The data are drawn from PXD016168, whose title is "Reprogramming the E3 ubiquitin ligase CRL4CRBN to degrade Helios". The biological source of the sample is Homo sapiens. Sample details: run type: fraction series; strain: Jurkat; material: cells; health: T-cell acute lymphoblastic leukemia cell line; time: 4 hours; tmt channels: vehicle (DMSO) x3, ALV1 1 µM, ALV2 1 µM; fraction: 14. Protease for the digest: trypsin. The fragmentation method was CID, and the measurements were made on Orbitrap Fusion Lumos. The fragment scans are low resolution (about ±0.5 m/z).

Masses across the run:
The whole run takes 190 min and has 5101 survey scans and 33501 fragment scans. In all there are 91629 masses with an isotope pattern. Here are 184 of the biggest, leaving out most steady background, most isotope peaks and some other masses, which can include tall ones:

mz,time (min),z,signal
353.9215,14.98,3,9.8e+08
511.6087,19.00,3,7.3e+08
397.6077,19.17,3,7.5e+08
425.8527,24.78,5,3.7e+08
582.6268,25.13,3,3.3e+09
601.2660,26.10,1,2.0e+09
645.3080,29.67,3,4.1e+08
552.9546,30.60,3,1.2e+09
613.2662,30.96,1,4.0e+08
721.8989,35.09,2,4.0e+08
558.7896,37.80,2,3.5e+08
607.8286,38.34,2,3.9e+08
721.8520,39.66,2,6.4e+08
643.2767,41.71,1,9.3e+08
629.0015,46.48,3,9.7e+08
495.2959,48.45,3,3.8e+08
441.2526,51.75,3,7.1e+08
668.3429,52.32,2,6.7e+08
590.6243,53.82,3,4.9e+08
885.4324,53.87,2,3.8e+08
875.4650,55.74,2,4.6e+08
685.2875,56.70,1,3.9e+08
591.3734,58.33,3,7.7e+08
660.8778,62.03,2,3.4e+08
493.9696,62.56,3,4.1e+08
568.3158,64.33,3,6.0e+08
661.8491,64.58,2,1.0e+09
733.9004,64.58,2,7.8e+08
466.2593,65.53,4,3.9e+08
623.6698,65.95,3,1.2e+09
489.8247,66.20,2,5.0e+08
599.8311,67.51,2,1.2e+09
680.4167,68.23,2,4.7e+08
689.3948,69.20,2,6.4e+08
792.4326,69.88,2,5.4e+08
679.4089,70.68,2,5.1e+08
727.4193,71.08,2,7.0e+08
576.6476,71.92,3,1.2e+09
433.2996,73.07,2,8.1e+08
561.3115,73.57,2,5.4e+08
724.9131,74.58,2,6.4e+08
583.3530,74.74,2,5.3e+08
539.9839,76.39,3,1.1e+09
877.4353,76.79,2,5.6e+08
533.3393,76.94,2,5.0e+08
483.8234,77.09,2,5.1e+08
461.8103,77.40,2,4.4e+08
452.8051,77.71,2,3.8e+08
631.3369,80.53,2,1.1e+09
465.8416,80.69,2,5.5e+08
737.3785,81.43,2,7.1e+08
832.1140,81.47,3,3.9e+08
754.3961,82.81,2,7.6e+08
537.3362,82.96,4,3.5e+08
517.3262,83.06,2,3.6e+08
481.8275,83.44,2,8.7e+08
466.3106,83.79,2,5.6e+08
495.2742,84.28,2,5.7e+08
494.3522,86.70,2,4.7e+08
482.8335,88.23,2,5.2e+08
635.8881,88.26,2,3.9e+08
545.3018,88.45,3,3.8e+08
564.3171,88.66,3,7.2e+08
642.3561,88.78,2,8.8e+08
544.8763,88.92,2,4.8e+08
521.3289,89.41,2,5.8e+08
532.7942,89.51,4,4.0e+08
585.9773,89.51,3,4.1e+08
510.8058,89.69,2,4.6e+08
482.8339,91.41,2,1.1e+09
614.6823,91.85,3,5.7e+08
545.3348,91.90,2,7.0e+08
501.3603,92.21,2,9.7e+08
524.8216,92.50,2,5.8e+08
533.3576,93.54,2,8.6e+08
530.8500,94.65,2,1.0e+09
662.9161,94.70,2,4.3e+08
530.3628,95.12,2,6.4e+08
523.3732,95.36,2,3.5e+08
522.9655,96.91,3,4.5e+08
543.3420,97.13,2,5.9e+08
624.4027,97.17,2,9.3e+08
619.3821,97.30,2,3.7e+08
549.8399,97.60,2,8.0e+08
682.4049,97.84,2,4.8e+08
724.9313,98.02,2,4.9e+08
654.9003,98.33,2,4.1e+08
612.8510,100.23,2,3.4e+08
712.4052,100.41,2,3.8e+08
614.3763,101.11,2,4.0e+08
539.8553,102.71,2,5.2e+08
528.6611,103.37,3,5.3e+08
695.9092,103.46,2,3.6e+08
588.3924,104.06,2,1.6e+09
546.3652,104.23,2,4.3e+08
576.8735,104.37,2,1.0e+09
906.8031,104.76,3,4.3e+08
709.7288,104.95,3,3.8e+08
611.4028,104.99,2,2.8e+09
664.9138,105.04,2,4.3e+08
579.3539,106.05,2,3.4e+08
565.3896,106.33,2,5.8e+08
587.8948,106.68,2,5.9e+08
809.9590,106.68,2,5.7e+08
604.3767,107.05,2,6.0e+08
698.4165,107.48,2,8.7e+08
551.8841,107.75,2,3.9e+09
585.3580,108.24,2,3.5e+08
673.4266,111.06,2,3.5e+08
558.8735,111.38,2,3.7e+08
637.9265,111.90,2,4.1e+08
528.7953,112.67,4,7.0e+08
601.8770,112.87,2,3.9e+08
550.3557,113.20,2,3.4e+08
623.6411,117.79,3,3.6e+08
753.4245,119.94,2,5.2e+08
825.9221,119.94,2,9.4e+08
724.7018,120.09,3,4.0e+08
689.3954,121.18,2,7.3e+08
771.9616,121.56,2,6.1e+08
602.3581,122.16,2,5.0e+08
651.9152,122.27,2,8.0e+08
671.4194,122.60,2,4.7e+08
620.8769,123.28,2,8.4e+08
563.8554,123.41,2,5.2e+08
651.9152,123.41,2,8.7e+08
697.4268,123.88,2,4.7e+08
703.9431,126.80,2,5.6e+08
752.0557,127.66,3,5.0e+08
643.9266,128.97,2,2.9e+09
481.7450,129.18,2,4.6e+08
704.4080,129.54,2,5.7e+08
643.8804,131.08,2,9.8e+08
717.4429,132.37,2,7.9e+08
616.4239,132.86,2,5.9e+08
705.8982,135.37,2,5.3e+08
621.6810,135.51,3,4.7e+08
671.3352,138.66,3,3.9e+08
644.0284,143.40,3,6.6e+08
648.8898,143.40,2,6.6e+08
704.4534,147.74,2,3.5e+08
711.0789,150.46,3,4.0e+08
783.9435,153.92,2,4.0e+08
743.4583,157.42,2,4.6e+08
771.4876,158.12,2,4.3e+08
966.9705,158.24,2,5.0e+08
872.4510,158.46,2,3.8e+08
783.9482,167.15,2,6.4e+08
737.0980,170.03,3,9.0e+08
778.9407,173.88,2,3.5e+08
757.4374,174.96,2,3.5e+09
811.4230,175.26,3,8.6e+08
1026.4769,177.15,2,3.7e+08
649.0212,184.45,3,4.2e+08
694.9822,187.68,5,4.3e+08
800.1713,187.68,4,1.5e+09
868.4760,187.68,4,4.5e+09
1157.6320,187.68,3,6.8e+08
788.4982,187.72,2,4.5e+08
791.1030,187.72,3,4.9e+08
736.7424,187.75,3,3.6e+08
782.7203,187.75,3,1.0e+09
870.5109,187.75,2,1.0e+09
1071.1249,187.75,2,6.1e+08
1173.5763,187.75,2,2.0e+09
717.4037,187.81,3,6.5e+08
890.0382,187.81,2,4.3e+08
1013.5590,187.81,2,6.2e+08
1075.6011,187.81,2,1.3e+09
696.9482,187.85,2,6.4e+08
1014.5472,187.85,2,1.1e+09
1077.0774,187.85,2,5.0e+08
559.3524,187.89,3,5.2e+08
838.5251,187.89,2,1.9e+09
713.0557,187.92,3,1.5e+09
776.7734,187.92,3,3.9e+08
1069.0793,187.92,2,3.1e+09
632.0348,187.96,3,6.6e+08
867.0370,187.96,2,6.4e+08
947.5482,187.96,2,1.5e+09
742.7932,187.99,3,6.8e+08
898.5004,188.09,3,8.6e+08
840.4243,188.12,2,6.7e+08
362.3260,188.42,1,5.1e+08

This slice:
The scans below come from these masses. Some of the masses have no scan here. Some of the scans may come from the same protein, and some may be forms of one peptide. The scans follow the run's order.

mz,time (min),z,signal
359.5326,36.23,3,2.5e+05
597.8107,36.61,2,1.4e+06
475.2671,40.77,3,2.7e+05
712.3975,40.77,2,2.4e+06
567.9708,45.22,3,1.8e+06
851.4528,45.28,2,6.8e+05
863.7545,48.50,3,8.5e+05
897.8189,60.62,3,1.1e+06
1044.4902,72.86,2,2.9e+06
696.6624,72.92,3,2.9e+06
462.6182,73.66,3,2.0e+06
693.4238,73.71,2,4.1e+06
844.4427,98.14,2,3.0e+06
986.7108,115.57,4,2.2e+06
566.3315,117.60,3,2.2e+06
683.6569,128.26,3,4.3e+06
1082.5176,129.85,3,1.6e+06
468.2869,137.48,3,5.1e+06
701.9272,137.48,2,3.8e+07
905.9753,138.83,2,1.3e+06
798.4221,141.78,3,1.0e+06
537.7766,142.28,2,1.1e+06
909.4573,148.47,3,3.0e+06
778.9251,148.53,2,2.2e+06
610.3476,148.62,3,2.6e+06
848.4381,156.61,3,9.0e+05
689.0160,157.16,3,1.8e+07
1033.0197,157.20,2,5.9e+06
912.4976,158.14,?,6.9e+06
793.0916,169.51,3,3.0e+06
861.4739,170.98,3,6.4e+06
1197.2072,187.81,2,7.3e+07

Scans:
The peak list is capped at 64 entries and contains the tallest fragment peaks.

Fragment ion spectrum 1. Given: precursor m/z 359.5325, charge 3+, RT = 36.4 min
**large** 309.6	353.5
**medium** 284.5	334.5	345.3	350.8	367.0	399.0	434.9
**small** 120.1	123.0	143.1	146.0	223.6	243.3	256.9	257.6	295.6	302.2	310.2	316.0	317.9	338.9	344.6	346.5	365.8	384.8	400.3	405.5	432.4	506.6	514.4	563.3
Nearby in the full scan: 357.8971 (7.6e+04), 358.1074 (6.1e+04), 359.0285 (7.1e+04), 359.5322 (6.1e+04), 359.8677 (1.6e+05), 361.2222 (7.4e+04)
Sequence: unidentified

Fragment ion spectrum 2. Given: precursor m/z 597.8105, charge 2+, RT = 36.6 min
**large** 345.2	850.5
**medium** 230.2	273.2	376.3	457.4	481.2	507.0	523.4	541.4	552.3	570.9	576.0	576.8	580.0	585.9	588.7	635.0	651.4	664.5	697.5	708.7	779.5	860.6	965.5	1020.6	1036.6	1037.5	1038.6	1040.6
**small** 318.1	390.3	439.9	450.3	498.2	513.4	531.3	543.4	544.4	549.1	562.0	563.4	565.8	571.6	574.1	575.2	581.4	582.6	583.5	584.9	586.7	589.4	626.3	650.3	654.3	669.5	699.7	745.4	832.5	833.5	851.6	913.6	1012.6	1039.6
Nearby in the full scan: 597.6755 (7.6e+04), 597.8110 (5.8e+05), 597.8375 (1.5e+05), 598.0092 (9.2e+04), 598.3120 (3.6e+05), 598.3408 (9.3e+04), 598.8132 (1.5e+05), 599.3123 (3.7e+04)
Sequence: [+229.1629]-DPVGVYC[+57.0215]R [near certain]
Protein: Kinesin-like protein KIF23 (KIF23, Q02241)
Fragment ions: 345.2 [b1], 481.2 [y3-17], 498.2 [y3], 513.4 [a3], 523.4 [b3-18], 541.4 [b3], 588.7 [precursor-18(2+)], 654.3 [y5], 669.5 [a5], 697.5 [b5], 833.5 [y7-17], 850.5 [y7], 851.6 [y7 13C], 860.6 [b6], 1020.6 [b7]

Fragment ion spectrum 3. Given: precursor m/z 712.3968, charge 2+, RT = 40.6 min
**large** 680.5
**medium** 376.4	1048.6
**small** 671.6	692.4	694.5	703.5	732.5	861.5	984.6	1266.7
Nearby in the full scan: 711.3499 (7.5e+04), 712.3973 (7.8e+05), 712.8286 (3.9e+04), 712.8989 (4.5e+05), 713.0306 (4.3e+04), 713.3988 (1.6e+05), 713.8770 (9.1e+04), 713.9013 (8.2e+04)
Sequence: [+229.1629]-SM[+15.9949]VEQLDK[+229.1629] [very likely]
Protein: BRCA2 and CDKN1A-interacting protein (BCCIP, Q9P287)
Fragment ions: 376.4 [y1], 692.4 [b4], 703.5 [precursor-18(2+)], 732.5 [y4], 861.5 [y5], 1048.6 [b7]

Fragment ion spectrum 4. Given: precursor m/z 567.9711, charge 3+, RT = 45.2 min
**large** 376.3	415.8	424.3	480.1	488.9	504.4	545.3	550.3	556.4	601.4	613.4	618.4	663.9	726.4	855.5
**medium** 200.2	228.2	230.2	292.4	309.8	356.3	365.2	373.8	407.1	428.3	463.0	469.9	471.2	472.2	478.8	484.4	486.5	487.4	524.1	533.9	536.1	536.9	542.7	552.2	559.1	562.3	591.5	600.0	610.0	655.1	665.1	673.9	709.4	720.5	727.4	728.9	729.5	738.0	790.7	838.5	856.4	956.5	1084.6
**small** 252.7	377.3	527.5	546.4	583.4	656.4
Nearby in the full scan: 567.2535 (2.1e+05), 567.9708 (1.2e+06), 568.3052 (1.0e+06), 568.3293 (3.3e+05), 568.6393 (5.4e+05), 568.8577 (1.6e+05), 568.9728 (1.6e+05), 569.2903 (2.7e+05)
Sequence: NLQQELETQNQK[+229.1629] [near certain]
Protein: Kinesin-like protein KIF23 (KIF23, Q02241)
Fragment ions: 200.2 [a2], 228.2 [b2], 252.7 [y2(2+)], 309.8 [y3(2+)], 356.3 [b3], 373.8 [y4(2+)], 376.3 [y1], 377.3 [y1 13C], 424.3 [y5(2+)], 428.3 [b7(2+)], 469.9 [b8-18(2+)], 478.8 [b8(2+)], 484.4 [b4], 488.9 [y6(2+)], 504.4 [y2], 533.9 [b9-18(2+)], 545.3 [y7(2+)], 562.3 [precursor-18(3+)], 600.0 [b10(2+)], 610.0 [y8(2+)], 613.4 [b5], 618.4 [y3], 655.1 [b11-18(2+)], 663.9 [b11(2+)], 673.9 [y9(2+)], 709.4 [b6-17], 726.4 [b6], 727.4 [b6 13C], 728.9 [y10-18(2+)], 738.0 [y10(2+)], 838.5 [b7-17], 855.5 [b7], 856.4 [b7 13C], 956.5 [b8], 1084.6 [b9]

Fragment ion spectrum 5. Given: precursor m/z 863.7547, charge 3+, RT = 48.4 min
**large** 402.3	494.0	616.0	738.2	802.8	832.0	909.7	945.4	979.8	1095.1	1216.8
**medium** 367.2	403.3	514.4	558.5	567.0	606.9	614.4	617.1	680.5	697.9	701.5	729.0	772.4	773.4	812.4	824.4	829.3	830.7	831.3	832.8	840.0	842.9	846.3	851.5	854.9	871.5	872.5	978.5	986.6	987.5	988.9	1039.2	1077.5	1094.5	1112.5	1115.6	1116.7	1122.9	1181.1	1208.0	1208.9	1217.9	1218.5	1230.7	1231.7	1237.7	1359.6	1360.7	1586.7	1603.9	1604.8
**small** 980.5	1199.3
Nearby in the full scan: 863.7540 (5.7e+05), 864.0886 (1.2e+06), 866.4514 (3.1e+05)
Sequence: [+229.1629]-HFK[+229.1629]DEDEDEDVASPDGLGR [near certain]
Protein: Zinc finger and BTB domain-containing protein 7A (ZBTB7A, O95365)
Fragment ions: 367.2 [b1], 402.3 [y4], 403.3 [y4 13C], 494.0 [y10(2+) or b4(2+)], 514.4 [b2], 558.5 [y11(2+) or b5(2+)], 614.4 [y6], 616.0 [y12(2+) or b6(2+)], 680.5 [y13(2+) or b7(2+)], 701.5 [y7], 738.2 [y14(2+) or b8(2+)], 772.4 [y8], 773.4 [y8 13C], 802.8 [y15(2+) or b9(2+)], 871.5 [y9 or b3], 909.7 [b11(2+)], 945.4 [b12(2+)], 986.6 [b4 or y10], 988.9 [b13(2+)], 1094.5 [b15(2+)], 1112.5 [y18(2+)], 1115.6 [b5 or y11], 1122.9 [b16(2+)], 1199.3 [b18-18(2+)], 1208.0 [b18(2+)], 1230.7 [b6 or y12], 1359.6 [y13 or b7], 1603.9 [b9]

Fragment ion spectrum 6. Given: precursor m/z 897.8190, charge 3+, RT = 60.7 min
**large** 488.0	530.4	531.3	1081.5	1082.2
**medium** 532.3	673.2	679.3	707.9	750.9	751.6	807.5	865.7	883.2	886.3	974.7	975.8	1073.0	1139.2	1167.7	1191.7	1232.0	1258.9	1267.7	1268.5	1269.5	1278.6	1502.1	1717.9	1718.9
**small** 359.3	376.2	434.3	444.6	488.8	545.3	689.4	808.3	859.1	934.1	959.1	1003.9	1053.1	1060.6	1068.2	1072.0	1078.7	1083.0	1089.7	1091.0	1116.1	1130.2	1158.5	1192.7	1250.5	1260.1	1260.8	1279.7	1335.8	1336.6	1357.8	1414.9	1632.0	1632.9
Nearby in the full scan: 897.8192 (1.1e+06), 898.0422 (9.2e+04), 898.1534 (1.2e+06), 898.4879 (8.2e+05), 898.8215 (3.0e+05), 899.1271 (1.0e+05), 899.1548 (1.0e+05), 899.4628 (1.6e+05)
Sequence: [+229.1629]-EGN[+0.9840]GTSNSTLSGPGLDSK[+229.1629]PGK[+229.1629] [likely] / [+229.1629]-EGNGTSN[+0.9840]STLSGPGLDSK[+229.1629]PGK[+229.1629] [long shot]
Protein: Mediator of RNA polymerase II transcription subunit 1 (MED1, Q15648)
Fragment ions (top candidate): 359.3 [b1], 376.2 [y1], 488.0 [y5(2+)], 530.4 [y3], 531.3 [b3], 532.3 [b3 13C], 679.3 [y9(2+)], 689.4 [b5], 707.9 [b13-18(2+) or y10(2+)], 750.9 [y11(2+)], 807.5 [y12(2+)], 974.7 [y5], 975.8 [y5 13C], 1060.6 [b9-18], 1078.7 [b9], 1081.5 [b18(2+) or y18(2+)], 1089.7 [y6], 1191.7 [b10], 1192.7 [b10 13C], 1278.6 [b11], 1279.7 [b11 13C], 1335.8 [b12], 1717.9 [b16]

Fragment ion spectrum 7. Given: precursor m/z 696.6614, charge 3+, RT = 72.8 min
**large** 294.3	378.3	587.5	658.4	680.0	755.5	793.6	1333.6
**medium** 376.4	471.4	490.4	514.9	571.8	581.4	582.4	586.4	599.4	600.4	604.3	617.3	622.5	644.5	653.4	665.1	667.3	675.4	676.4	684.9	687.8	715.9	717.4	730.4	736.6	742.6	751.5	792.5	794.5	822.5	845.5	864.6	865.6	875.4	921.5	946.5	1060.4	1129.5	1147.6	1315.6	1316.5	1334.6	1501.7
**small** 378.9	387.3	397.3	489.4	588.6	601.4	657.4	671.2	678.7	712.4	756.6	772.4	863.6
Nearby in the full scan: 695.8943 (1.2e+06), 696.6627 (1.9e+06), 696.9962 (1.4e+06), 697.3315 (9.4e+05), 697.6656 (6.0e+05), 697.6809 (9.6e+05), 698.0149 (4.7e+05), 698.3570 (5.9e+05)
Sequence: AEDEGDLDTNSWPAPNK[+229.1629] [near certain]
Protein: Nonsense-mediated mRNA decay factor SMG8 (SMG8, Q8ND04)
Fragment ions: 294.3 [y3(2+)], 376.4 [y1], 378.3 [y5(2+)], 471.4 [y6(2+)], 490.4 [y2], 514.9 [y7(2+)], 571.8 [y8(2+)], 587.5 [y3], 588.6 [y3 13C], 617.3 [b6], 622.5 [y9(2+)], 658.4 [y4], 667.3 [b12(2+)], 680.0 [y10(2+)], 712.4 [b7-18], 715.9 [b13(2+)], 730.4 [b7], 736.6 [y11(2+)], 742.6 [b14-18(2+)], 751.5 [b14(2+)], 755.5 [y5], 756.6 [y5 13C], 793.6 [y12(2+)], 822.5 [y13(2+)], 845.5 [b8], 946.5 [b9], 1060.4 [b10], 1129.5 [b11-18], 1147.6 [b11], 1315.6 [b12-18], 1333.6 [b12], 1334.6 [b12 13C], 1501.7 [b14]

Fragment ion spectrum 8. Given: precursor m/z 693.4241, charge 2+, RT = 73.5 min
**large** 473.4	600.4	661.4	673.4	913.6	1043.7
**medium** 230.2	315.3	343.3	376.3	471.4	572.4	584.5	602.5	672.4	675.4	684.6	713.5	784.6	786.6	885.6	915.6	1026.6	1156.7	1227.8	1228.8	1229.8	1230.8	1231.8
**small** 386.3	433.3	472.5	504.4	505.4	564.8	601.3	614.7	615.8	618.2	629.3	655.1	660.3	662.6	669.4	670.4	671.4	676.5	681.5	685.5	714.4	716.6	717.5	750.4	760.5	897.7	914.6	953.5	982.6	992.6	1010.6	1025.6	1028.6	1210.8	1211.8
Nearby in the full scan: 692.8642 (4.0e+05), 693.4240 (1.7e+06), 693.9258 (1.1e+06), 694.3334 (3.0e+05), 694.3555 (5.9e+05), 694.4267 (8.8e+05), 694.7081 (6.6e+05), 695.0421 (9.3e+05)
Sequence: [+229.1629]-IQEIAEPK[+229.1629] [near certain]
Protein: Hemogen (HEMGN, Q9BXL5)
Fragment ions: 315.3 [a1], 343.3 [b1], 376.3 [y1], 471.4 [b2], 472.5 [b2 13C], 473.4 [y2], 572.4 [a3], 584.5 [y3-18], 600.4 [b3], 601.3 [b3 13C], 602.5 [y3], 673.4 [y4], 684.6 [precursor-18(2+)], 713.5 [b4], 714.4 [b4 13C], 784.6 [b5], 786.6 [y5], 885.6 [a6], 897.7 [y6-18], 913.6 [b6], 914.6 [b6 13C], 915.6 [y6], 992.6 [b7-18], 1010.6 [b7], 1025.6 [y7-18], 1026.6 [y7-17], 1043.7 [y7]

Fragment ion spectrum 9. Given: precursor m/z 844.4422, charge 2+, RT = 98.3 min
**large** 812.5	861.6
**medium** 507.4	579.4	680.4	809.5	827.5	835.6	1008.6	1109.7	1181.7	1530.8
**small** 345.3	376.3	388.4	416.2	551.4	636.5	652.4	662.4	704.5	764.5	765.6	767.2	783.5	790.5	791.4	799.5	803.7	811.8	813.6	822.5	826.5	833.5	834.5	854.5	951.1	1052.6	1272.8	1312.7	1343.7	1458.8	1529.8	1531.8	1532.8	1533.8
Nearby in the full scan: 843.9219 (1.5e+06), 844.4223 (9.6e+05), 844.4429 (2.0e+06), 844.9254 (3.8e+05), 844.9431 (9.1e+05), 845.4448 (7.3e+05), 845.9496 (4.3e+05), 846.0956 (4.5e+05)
Sequence: [+229.1629]-DAYTFPQEMK[+229.1629] [near certain]
Protein: Hemogen (HEMGN, Q9BXL5)
Fragment ions: 345.3 [b1], 376.3 [y1], 388.4 [a2], 416.2 [b2], 507.4 [y2], 551.4 [a3], 579.4 [b3], 636.5 [y3], 662.4 [b4-18], 680.4 [b4], 764.5 [y4], 799.5 [a5], 809.5 [b5-18], 827.5 [b5], 835.6 [precursor-18(2+)], 861.6 [y5], 1008.6 [y6], 1052.6 [b7], 1109.7 [y7], 1181.7 [b8], 1272.8 [y8], 1312.7 [b9], 1343.7 [y9]

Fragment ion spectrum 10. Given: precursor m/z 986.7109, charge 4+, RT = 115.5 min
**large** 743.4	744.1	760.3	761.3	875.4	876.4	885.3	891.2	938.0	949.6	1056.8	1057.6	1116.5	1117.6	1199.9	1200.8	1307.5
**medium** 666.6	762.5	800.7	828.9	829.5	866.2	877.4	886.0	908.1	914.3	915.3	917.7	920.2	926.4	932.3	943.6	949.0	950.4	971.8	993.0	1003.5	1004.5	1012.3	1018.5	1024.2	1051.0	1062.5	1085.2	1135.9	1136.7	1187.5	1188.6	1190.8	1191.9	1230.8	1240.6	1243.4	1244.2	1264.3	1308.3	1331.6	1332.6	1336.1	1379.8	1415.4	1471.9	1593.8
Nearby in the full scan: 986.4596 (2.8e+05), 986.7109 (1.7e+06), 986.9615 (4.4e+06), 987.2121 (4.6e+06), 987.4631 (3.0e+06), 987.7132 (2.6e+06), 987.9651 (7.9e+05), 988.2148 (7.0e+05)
Sequence: [+229.1629]-EAASLLEAGEERPGEQSQGTQSQGSALQDPEC[+57.0215]FAH [near certain]
Protein: Menin (MEN1, O00255)
Fragment ions: 666.6 [y12(2+)], 743.4 [b12(2+) or y6-17], 760.3 [y6], 761.3 [y6 13C], 875.4 [y7], 876.4 [y7 13C], 885.3 [b15(2+)], 908.1 [y17-18(2+)], 943.6 [b7], 949.0 [b16(2+)], 1003.5 [y8], 1004.5 [y8 13C], 1056.8 [b18(2+)], 1085.2 [b19(2+)], 1116.5 [y9], 1117.6 [y9 13C], 1135.9 [b20(2+)], 1187.5 [y10], 1188.6 [y10 13C], 1190.8 [b21-18(2+)], 1199.9 [b21(2+)], 1243.4 [b22(2+)], 1307.5 [b23(2+)], 1331.6 [y12], 1336.1 [b24(2+)]

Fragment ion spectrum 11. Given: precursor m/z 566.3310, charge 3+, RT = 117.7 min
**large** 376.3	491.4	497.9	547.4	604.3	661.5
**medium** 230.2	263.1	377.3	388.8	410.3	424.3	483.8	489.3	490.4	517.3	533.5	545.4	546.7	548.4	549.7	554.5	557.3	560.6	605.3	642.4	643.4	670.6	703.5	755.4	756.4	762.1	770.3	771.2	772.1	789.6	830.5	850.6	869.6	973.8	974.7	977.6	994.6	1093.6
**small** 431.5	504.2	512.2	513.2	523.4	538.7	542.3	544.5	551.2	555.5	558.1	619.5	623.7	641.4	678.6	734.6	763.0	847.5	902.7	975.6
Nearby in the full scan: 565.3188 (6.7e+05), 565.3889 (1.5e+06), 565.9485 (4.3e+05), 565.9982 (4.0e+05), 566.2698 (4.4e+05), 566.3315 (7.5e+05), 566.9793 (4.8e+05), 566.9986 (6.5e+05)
Sequence: [+229.1629]-REFNAFVLDK[+229.1629] [near certain]
Protein: Periodic tryptophan protein 2 homolog (PWP2, Q15269)
Fragment ions: 376.3 [y1], 377.3 [y1 13C], 424.3 [b5(2+)], 491.4 [y2], 497.9 [b6(2+)], 547.4 [b7(2+)], 560.6 [precursor-18(3+)], 604.3 [y3 or b8(2+)], 661.5 [b9(2+)], 703.5 [y4], 847.5 [b5], 850.6 [y5], 994.6 [b6], 1093.6 [b7]

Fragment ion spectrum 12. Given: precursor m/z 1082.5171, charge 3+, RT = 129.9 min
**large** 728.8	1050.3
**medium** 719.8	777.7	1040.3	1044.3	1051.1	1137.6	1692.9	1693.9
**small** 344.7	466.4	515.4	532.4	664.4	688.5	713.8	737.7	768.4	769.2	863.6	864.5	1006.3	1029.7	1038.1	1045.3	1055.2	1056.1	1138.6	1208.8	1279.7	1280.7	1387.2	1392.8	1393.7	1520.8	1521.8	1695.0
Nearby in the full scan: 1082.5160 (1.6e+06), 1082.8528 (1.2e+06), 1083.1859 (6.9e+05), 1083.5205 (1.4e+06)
Sequence: [+229.1629]-GTEFAESADAALQGDPALQDAGDS[+79.9663]SRK[+229.1629] [toss-up] / [+229.1629]-GTEFAESADAALQGDPALQDAGDSS[+79.9663]RK[+229.1629] [toss-up]
Protein: Glycophorin-C (GYPC, P04921)
Fragment ions (top candidate): 466.4 [y7-98(2+)], 532.4 [y2], 688.5 [y4-98], 728.8 [y12-98(2+) or y11(2+)], 768.4 [y4-18], 777.7 [y12(2+)], 1006.3 [y18-98(2+)], 1050.3 [precursor-98(3+)], 1055.2 [y18(2+)], 1137.6 [b9], 1138.6 [b9 13C], 1279.7 [b11], 1280.7 [b11 13C], 1392.8 [b12], 1393.7 [b12 13C], 1520.8 [b13], 1521.8 [b13 13C], 1692.9 [b15], 1693.9 [b15 13C]

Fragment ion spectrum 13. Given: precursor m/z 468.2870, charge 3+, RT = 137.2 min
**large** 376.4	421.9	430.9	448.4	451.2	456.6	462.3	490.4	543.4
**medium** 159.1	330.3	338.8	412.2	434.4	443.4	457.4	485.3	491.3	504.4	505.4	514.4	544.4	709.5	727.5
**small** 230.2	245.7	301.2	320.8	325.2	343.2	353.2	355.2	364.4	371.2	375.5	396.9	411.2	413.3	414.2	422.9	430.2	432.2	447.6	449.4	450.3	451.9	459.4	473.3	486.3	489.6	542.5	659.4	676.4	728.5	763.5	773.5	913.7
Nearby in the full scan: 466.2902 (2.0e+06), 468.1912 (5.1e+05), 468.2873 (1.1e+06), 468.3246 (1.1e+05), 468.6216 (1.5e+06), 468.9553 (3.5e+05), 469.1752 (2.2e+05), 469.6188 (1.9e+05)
Sequence: [+229.1629]-SLIPSWNK[+229.1629] [near certain]
Protein: Prolyl 3-hydroxylase OGFOD1 (OGFOD1, Q8N543)
Fragment ions: 159.1 [imm. W], 245.7 [y2(2+)], 320.8 [b4(2+)], 338.8 [y3(2+)], 364.4 [b5(2+)], 376.4 [y1], 421.9 [y5-18(2+)], 430.2 [b2], 430.9 [y5(2+)], 448.4 [b6-18(2+)], 462.3 [precursor-18(3+)], 490.4 [y2], 491.3 [y2 13C], 505.4 [b7-18(2+)], 514.4 [b7(2+)], 543.4 [b3], 544.4 [b3 13C], 676.4 [y3], 709.5 [b5-18], 727.5 [b5], 728.5 [b5 13C], 763.5 [y4], 913.7 [b6]

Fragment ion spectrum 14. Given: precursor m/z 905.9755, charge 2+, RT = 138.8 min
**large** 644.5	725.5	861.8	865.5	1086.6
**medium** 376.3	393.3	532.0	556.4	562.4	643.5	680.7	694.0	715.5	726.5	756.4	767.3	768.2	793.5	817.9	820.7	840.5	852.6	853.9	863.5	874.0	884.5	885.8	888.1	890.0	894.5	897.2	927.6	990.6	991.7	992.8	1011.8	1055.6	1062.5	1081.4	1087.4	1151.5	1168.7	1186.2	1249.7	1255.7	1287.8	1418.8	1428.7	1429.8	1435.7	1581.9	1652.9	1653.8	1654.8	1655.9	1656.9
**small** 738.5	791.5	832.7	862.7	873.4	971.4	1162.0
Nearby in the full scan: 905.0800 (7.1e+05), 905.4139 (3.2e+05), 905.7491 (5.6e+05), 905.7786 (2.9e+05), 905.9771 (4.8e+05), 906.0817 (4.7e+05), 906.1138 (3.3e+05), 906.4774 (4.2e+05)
Sequence: [+229.1629]-YYSLQSDYWK[+229.1629] [near certain]
Protein: Lysine-specific demethylase 6A (KDM6A, O15550)
Fragment ions: 376.3 [y1], 393.3 [b1], 556.4 [b2], 562.4 [y2], 643.5 [b3], 725.5 [y3], 726.5 [y3 13C], 738.5 [b4-18], 756.4 [b4], 840.5 [y4], 884.5 [b5], 897.2 [precursor-18(2+)], 927.6 [y5], 971.4 [b6], 1055.6 [y6], 1086.6 [b7], 1168.7 [y7], 1249.7 [b8], 1255.7 [y8], 1418.8 [y9], 1435.7 [b9]

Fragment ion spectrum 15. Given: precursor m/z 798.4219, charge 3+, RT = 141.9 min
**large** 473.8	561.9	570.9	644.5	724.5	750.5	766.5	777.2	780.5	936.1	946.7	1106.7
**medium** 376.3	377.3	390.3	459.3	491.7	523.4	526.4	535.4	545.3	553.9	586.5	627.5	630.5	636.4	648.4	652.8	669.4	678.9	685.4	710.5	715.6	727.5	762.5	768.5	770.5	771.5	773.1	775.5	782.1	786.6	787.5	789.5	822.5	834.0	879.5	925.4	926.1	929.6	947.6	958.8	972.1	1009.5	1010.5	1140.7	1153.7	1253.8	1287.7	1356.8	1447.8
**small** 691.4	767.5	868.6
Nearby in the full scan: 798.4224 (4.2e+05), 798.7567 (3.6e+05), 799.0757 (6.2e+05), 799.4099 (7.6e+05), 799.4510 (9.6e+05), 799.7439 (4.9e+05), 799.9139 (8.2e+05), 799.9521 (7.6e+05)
Sequence: [+229.1629]-VHFNPTGSAFC[+57.0215]PVNLM[+15.9949]K[+229.1629] [near certain]
Protein: Protein FAM117A (FAM117A, Q9C073)
Fragment ions: 376.3 [y1], 473.8 [y6(2+)], 491.7 [b7(2+)], 523.4 [y2], 526.4 [b8-18(2+)], 535.4 [b8(2+)], 553.9 [y7(2+)], 561.9 [b9-18(2+)], 570.9 [b9(2+)], 627.5 [y8(2+)], 636.4 [y3], 644.5 [b10(2+)], 710.5 [b4-17], 715.6 [b11-18(2+)], 724.5 [b11(2+)], 727.5 [b4], 750.5 [y4], 773.1 [b12(2+)], 822.5 [b13(2+)], 834.0 [y13(2+)], 879.5 [b14(2+)], 929.6 [y6-17], 936.1 [b15(2+)], 946.7 [y6], 947.6 [y6 13C], 1009.5 [b16(2+)], 1106.7 [y7], 1140.7 [b9], 1253.8 [y8], 1287.7 [b10], 1447.8 [b11]

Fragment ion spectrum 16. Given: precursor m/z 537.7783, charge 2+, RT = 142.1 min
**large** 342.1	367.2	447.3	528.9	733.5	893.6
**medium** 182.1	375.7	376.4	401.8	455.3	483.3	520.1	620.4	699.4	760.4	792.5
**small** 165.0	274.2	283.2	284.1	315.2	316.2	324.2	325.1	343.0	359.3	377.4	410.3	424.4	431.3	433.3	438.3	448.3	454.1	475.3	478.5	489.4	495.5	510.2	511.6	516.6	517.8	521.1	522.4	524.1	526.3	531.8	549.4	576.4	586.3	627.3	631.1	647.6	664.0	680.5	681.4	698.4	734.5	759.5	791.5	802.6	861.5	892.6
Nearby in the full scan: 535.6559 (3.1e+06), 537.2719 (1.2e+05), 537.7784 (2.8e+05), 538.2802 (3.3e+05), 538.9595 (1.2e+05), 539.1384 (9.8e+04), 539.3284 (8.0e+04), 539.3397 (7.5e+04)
Sequence: [+229.1629]-AFTALC[+57.0215]Y [very likely]
Protein: Periodic tryptophan protein 2 homolog (PWP2, Q15269)
Fragment ions: 182.1 [y1], 324.2 [y2-18], 342.1 [y2], 431.3 [b2-17], 438.3 [y3-17], 455.3 [y3], 526.3 [y4], 528.9 [precursor-18(2+)], 620.4 [b4], 733.5 [b5], 734.5 [b5 13C], 893.6 [b6]

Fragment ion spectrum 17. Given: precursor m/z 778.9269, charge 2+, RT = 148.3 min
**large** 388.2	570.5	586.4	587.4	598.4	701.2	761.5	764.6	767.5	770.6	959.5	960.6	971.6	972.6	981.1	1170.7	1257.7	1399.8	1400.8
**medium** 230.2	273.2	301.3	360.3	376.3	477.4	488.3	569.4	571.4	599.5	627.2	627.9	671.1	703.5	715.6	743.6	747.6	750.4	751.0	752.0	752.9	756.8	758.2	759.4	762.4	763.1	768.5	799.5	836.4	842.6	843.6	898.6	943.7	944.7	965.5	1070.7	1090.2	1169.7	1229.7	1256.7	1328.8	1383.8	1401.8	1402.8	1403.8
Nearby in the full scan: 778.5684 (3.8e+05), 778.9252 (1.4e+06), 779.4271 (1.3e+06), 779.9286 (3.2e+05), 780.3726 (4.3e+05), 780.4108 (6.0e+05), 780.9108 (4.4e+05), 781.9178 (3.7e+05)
Sequence: [+229.1629]-ASPLPFEPWQR [near certain]
Protein: Protein FAM117A (FAM117A, Q9C073)
Fragment ions: 273.2 [a1], 301.3 [b1], 360.3 [a2], 388.2 [b2], 569.4 [y4-17], 586.4 [y4], 598.4 [b4], 842.6 [b6], 959.5 [y7], 971.6 [b7], 1169.7 [y9], 1256.7 [y10]

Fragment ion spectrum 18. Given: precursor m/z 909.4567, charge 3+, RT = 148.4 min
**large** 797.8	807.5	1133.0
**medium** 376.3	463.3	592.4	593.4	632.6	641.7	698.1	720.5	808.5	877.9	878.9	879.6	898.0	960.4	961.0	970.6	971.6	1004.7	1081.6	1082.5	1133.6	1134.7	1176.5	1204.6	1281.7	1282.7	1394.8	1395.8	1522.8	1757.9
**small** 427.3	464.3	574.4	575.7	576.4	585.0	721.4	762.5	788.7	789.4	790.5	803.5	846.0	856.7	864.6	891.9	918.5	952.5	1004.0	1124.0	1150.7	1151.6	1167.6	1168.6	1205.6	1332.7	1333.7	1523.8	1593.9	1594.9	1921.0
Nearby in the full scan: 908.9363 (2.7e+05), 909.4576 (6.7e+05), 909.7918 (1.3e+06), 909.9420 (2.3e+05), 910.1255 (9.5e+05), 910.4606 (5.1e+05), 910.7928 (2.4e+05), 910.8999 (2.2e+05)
Sequence: [+229.1629]-TEAGSQDYSLLQAYYSQESK[+229.1629] [near certain]
Protein: Nonsense-mediated mRNA decay factor SMG8 (SMG8, Q8ND04)
Fragment ions: 376.3 [y1], 463.3 [y2], 464.3 [y2 13C], 574.4 [y3-18], 592.4 [y3], 593.4 [y3 13C], 632.6 [b10-18(2+)], 698.1 [b11(2+)], 720.5 [y4], 721.4 [y4 13C], 797.8 [b13(2+)], 803.5 [b6], 807.5 [y5], 808.5 [y5 13C], 918.5 [b7], 952.5 [y6-18], 970.6 [y6], 971.6 [y6 13C], 1081.6 [b8], 1082.5 [b8 13C], 1133.0 [b18(2+)], 1133.6 [y7], 1134.7 [y7 13C], 1176.5 [b19(2+)], 1204.6 [y8], 1205.6 [y8 13C], 1281.7 [b10], 1282.7 [b10 13C], 1332.7 [y9], 1333.7 [y9 13C], 1394.8 [b11], 1395.8 [b11 13C], 1522.8 [b12], 1523.8 [b12 13C], 1593.9 [b13], 1594.9 [b13 13C]

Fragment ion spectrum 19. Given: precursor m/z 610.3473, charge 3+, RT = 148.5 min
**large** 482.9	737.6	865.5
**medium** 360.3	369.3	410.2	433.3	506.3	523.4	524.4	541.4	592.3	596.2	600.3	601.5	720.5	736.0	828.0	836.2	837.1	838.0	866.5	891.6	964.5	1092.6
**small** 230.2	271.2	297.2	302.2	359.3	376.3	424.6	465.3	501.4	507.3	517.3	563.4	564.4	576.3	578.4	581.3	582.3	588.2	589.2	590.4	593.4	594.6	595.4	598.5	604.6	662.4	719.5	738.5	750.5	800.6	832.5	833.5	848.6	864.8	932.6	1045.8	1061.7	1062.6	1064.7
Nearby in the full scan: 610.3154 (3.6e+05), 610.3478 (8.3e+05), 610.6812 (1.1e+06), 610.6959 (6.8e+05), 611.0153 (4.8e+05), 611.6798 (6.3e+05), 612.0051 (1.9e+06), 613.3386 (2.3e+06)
Sequence: [+229.1629]-EFPFDVQPVPLRR [near certain]
Protein: Axin interactor, dorsalization-associated protein (AIDA, Q96BJ3)
Fragment ions: 271.2 [y4(2+)], 359.3 [b1], 369.3 [y6(2+)], 433.3 [y7(2+)], 482.9 [b6(2+) or y8(2+)], 506.3 [b2], 507.3 [b2 13C], 523.4 [y4-18], 541.4 [y4], 662.4 [y11(2+)], 720.5 [y6-17], 736.0 [y12(2+)], 737.6 [y6], 738.5 [y6 13C], 750.5 [b4], 828.0 [b12(2+)], 865.5 [y7], 866.5 [y7 13C], 964.5 [b6], 1061.7 [y9-18], 1062.6 [y9-17], 1092.6 [b7]

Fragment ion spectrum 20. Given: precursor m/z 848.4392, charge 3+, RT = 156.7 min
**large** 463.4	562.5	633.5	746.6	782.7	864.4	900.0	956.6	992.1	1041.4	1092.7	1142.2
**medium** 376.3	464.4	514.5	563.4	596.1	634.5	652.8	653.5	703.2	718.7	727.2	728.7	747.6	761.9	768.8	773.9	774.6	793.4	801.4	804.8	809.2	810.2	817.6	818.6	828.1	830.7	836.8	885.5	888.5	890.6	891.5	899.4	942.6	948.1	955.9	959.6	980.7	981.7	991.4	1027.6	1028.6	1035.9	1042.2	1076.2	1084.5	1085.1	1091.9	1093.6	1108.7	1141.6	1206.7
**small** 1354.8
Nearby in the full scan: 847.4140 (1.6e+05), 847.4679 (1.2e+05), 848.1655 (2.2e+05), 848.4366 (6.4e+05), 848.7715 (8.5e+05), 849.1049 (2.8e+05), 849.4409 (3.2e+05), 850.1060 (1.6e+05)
Sequence: [+229.1629]-LC[+57.0215]SWNHYNMQYALAVSK[+229.1629] [near certain]
Protein: Periodic tryptophan protein 2 homolog (PWP2, Q15269)
Fragment ions: 376.3 [y1], 463.4 [y2], 464.4 [y2 13C], 514.5 [b6(2+)], 562.5 [y3], 563.4 [y3 13C], 596.1 [b7(2+)], 633.5 [y4], 634.5 [y4 13C], 652.8 [b8(2+)], 718.7 [b9(2+)], 746.6 [y5], 747.6 [y5 13C], 782.7 [b10(2+)], 817.6 [y6], 818.6 [y6 13C], 864.4 [b11(2+)], 890.6 [b12-18(2+) or b5], 899.4 [b12(2+)], 955.9 [b13(2+)], 980.7 [y7], 981.7 [y7 13C], 991.4 [b14(2+)], 1027.6 [b6], 1028.6 [b6 13C], 1041.4 [b15(2+)], 1084.5 [b16(2+)], 1108.7 [y8]

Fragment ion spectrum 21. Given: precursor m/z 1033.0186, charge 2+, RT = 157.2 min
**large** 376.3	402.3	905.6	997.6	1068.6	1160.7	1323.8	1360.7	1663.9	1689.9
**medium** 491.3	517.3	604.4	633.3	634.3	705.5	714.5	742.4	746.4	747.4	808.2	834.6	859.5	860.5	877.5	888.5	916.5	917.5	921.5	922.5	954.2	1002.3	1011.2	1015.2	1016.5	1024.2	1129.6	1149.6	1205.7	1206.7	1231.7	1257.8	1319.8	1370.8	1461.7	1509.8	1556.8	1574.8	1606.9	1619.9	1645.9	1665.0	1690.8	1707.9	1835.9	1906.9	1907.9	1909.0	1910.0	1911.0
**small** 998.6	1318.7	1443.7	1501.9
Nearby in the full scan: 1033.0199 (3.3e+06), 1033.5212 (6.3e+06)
Sequence: [+229.1629]-GDGPWYYYETIDK[+229.1629] [near certain]
Protein: NADH dehydrogenase [ubiquinone] 1 beta subcomplex subunit 5, mitochondrial (NDUFB5, O43674)
Fragment ions: 376.3 [y1], 402.3 [b2], 491.3 [y2], 604.4 [y3], 705.5 [y4], 714.5 [a5], 742.4 [b5], 746.4 [y9-18(2+)], 834.6 [y5], 877.5 [a6], 888.5 [b6-17], 905.6 [b6], 997.6 [y6], 998.6 [y6 13C], 1024.2 [precursor-18(2+)], 1068.6 [b7], 1160.7 [y7], 1231.7 [b8], 1323.8 [y8], 1360.7 [b9], 1443.7 [b10-18], 1461.7 [b10], 1509.8 [y9], 1556.8 [b11-18], 1574.8 [b11], 1606.9 [y10], 1645.9 [y11-18], 1663.9 [y11], 1665.0 [y11 13C], 1689.9 [b12], 1690.8 [b12 13C]

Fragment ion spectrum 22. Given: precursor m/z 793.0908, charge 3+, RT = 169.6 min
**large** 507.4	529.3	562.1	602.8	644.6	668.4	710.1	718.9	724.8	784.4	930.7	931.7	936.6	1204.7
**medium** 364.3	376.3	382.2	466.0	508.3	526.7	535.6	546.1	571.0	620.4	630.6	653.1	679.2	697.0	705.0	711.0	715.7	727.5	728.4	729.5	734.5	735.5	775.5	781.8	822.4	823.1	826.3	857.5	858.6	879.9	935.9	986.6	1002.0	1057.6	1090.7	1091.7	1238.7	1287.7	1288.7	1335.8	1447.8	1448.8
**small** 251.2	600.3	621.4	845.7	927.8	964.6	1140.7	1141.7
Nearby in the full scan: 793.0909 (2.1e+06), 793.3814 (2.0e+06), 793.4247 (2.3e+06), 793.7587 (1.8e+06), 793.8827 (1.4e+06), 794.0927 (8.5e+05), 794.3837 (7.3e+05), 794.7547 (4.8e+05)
Compared with scan 15, the neutral mass is about 15.99 Da lighter. Shared peaks include that scan's b10, b10(2+), b11, b11(2+), b13(2+), b14(2+), b15(2+) and y1. Shifted by that mass, divided by the ion's charge: that scan's y2 to 507.4, y3 to 620.4, y4 to 734.5, y6 to 930.7, y6(2+) to 466.0.
Sequence: [+229.1629]-VHFNPTGSAFC[+57.0215]PVNLMK[+229.1629] [near certain]
Protein: Protein FAM117A (FAM117A, Q9C073)
Fragment ions: 364.3 [b4(2+)], 376.3 [y1], 466.0 [y6(2+)], 507.4 [y2], 508.3 [y2 13C], 535.6 [b8(2+)], 546.1 [y7(2+)], 562.1 [b9-18(2+)], 571.0 [b9(2+)], 620.4 [y3], 621.4 [y3 13C], 644.6 [b10(2+)], 724.8 [b11(2+)], 727.5 [b4], 734.5 [y4], 735.5 [y4 13C], 822.4 [b13(2+)], 826.3 [y13(2+)], 879.9 [b14(2+)], 930.7 [y6], 931.7 [y6 13C], 935.9 [b15(2+)], 964.6 [b7-18], 1090.7 [y7], 1091.7 [y7 13C], 1140.7 [b9], 1287.7 [b10], 1447.8 [b11]

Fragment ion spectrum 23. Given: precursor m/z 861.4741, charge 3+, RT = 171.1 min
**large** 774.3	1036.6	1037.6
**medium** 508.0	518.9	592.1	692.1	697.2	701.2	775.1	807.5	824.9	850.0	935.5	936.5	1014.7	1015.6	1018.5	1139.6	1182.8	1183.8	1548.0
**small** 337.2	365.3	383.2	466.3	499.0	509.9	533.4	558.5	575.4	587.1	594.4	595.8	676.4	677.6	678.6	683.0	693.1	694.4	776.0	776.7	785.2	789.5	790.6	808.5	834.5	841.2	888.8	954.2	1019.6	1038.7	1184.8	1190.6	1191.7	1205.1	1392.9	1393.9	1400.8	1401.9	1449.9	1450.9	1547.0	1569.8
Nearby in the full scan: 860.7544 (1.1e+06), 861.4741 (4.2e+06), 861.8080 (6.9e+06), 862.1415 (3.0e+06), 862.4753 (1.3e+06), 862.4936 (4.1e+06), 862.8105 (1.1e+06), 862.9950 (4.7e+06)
Sequence: [+229.1629]-TDTM[+15.9949]IQTPGPLPAPQLTSTVLR [near certain]
Protein: Cohesin subunit SA-1 (STAG1, Q8WVM7)
Fragment ions: 508.0 [y9(2+)], 518.9 [b7(2+)], 575.4 [y5], 592.1 [y11(2+)], 676.4 [y6], 692.1 [b11-18(2+)], 694.4 [b4], 697.2 [y13(2+)], 701.2 [b11(2+)], 774.3 [y15(2+)], 785.2 [b13(2+)], 789.5 [y7], 807.5 [b5], 808.5 [b5 13C], 824.9 [y16(2+) or b14-18(2+)], 935.5 [b6], 936.5 [b6 13C], 954.2 [b16(2+)], 1014.7 [y9], 1015.6 [y9 13C], 1036.6 [b7], 1037.6 [b7 13C], 1182.8 [y11], 1183.8 [y11 13C], 1190.6 [b9], 1392.9 [y13], 1400.8 [b11], 1401.9 [b11 13C], 1449.9 [y14], 1547.0 [y15]

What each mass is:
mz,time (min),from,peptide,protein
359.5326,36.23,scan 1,no label,-
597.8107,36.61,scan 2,[+229.1629]-DPVGVYC[+57.0215]R,KIF23
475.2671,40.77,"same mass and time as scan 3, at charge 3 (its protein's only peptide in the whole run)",[+229.1629]-SM[+15.9949]VEQLDK[+229.1629],BCCIP (rests on one peptide)
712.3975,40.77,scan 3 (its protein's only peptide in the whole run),[+229.1629]-SM[+15.9949]VEQLDK[+229.1629],BCCIP (rests on one peptide)
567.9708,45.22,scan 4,NLQQELETQNQK[+229.1629],KIF23
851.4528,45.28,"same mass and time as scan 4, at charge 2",NLQQELETQNQK[+229.1629],KIF23
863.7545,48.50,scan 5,[+229.1629]-HFK[+229.1629]DEDEDEDVASPDGLGR,ZBTB7A
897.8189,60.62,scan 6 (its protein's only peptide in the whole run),[+229.1629]-EGN[+0.9840]GTSNSTLSGPGLDSK[+229.1629]PGK[+229.1629] (site uncertain),MED1 (rests on one peptide)
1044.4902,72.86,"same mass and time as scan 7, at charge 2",AEDEGDLDTNSWPAPNK[+229.1629],SMG8
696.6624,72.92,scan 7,AEDEGDLDTNSWPAPNK[+229.1629],SMG8
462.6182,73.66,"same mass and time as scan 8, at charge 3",[+229.1629]-IQEIAEPK[+229.1629],HEMGN
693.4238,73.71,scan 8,[+229.1629]-IQEIAEPK[+229.1629],HEMGN
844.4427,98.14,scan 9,[+229.1629]-DAYTFPQEMK[+229.1629],HEMGN
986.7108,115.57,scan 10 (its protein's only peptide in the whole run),[+229.1629]-EAASLLEAGEERPGEQSQGTQSQGSALQDPEC[+57.0215]FAH,MEN1 (rests on one peptide)
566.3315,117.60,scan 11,[+229.1629]-REFNAFVLDK[+229.1629],PWP2
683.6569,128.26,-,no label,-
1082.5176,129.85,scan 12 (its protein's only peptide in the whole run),[+229.1629]-GTEFAESADAALQGDPALQDAGDS[+79.9663]SRK[+229.1629] (site uncertain),GYPC (rests on one peptide)
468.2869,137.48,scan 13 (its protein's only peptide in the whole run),[+229.1629]-SLIPSWNK[+229.1629],OGFOD1 (rests on one peptide)
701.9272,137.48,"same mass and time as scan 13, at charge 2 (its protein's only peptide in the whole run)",[+229.1629]-SLIPSWNK[+229.1629],OGFOD1 (rests on one peptide)
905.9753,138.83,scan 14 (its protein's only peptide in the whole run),[+229.1629]-YYSLQSDYWK[+229.1629],KDM6A (rests on one peptide)
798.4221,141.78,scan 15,[+229.1629]-VHFNPTGSAFC[+57.0215]PVNLM[+15.9949]K[+229.1629],FAM117A
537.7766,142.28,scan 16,[+229.1629]-AFTALC[+57.0215]Y,PWP2
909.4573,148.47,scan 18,[+229.1629]-TEAGSQDYSLLQAYYSQESK[+229.1629],SMG8
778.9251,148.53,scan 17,[+229.1629]-ASPLPFEPWQR,FAM117A
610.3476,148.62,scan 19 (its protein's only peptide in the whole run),[+229.1629]-EFPFDVQPVPLRR,AIDA (rests on one peptide)
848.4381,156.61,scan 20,[+229.1629]-LC[+57.0215]SWNHYNMQYALAVSK[+229.1629],PWP2
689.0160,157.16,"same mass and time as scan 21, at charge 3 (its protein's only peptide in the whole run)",[+229.1629]-GDGPWYYYETIDK[+229.1629],NDUFB5 (rests on one peptide)
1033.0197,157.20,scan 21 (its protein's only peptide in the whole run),[+229.1629]-GDGPWYYYETIDK[+229.1629],NDUFB5 (rests on one peptide)
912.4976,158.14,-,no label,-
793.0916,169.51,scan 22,[+229.1629]-VHFNPTGSAFC[+57.0215]PVNLMK[+229.1629],FAM117A
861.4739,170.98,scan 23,[+229.1629]-TDTM[+15.9949]IQTPGPLPAPQLTSTVLR,STAG1
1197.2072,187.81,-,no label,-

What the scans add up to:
- Scans 2 and 4: 2 peptides of Kinesin-like protein KIF23 (KIF23, Q02241). These scans cover residues 24-31 and 588-599 of its 960 residues.
- Scans 7 and 18: 2 peptides of Nonsense-mediated mRNA decay factor SMG8 (SMG8, Q8ND04). These scans cover residues 128-147 and 806-822 of its 991 residues.
- Scans 8 and 9: 2 peptides of Hemogen (HEMGN, Q9BXL5). These scans cover residues 301-308 and 447-456 of its 484 residues.
- Scans 11, 16 and 20: 3 peptides of Periodic tryptophan protein 2 homolog (PWP2, Q15269). These scans cover residues 129-138, 607-613 and 862-878 of its 919 residues.
- Scans 15, 17 and 22: 2 peptides of Protein FAM117A (FAM117A, Q9C073). These scans cover residues 372-388 and 427-437 of its 453 residues.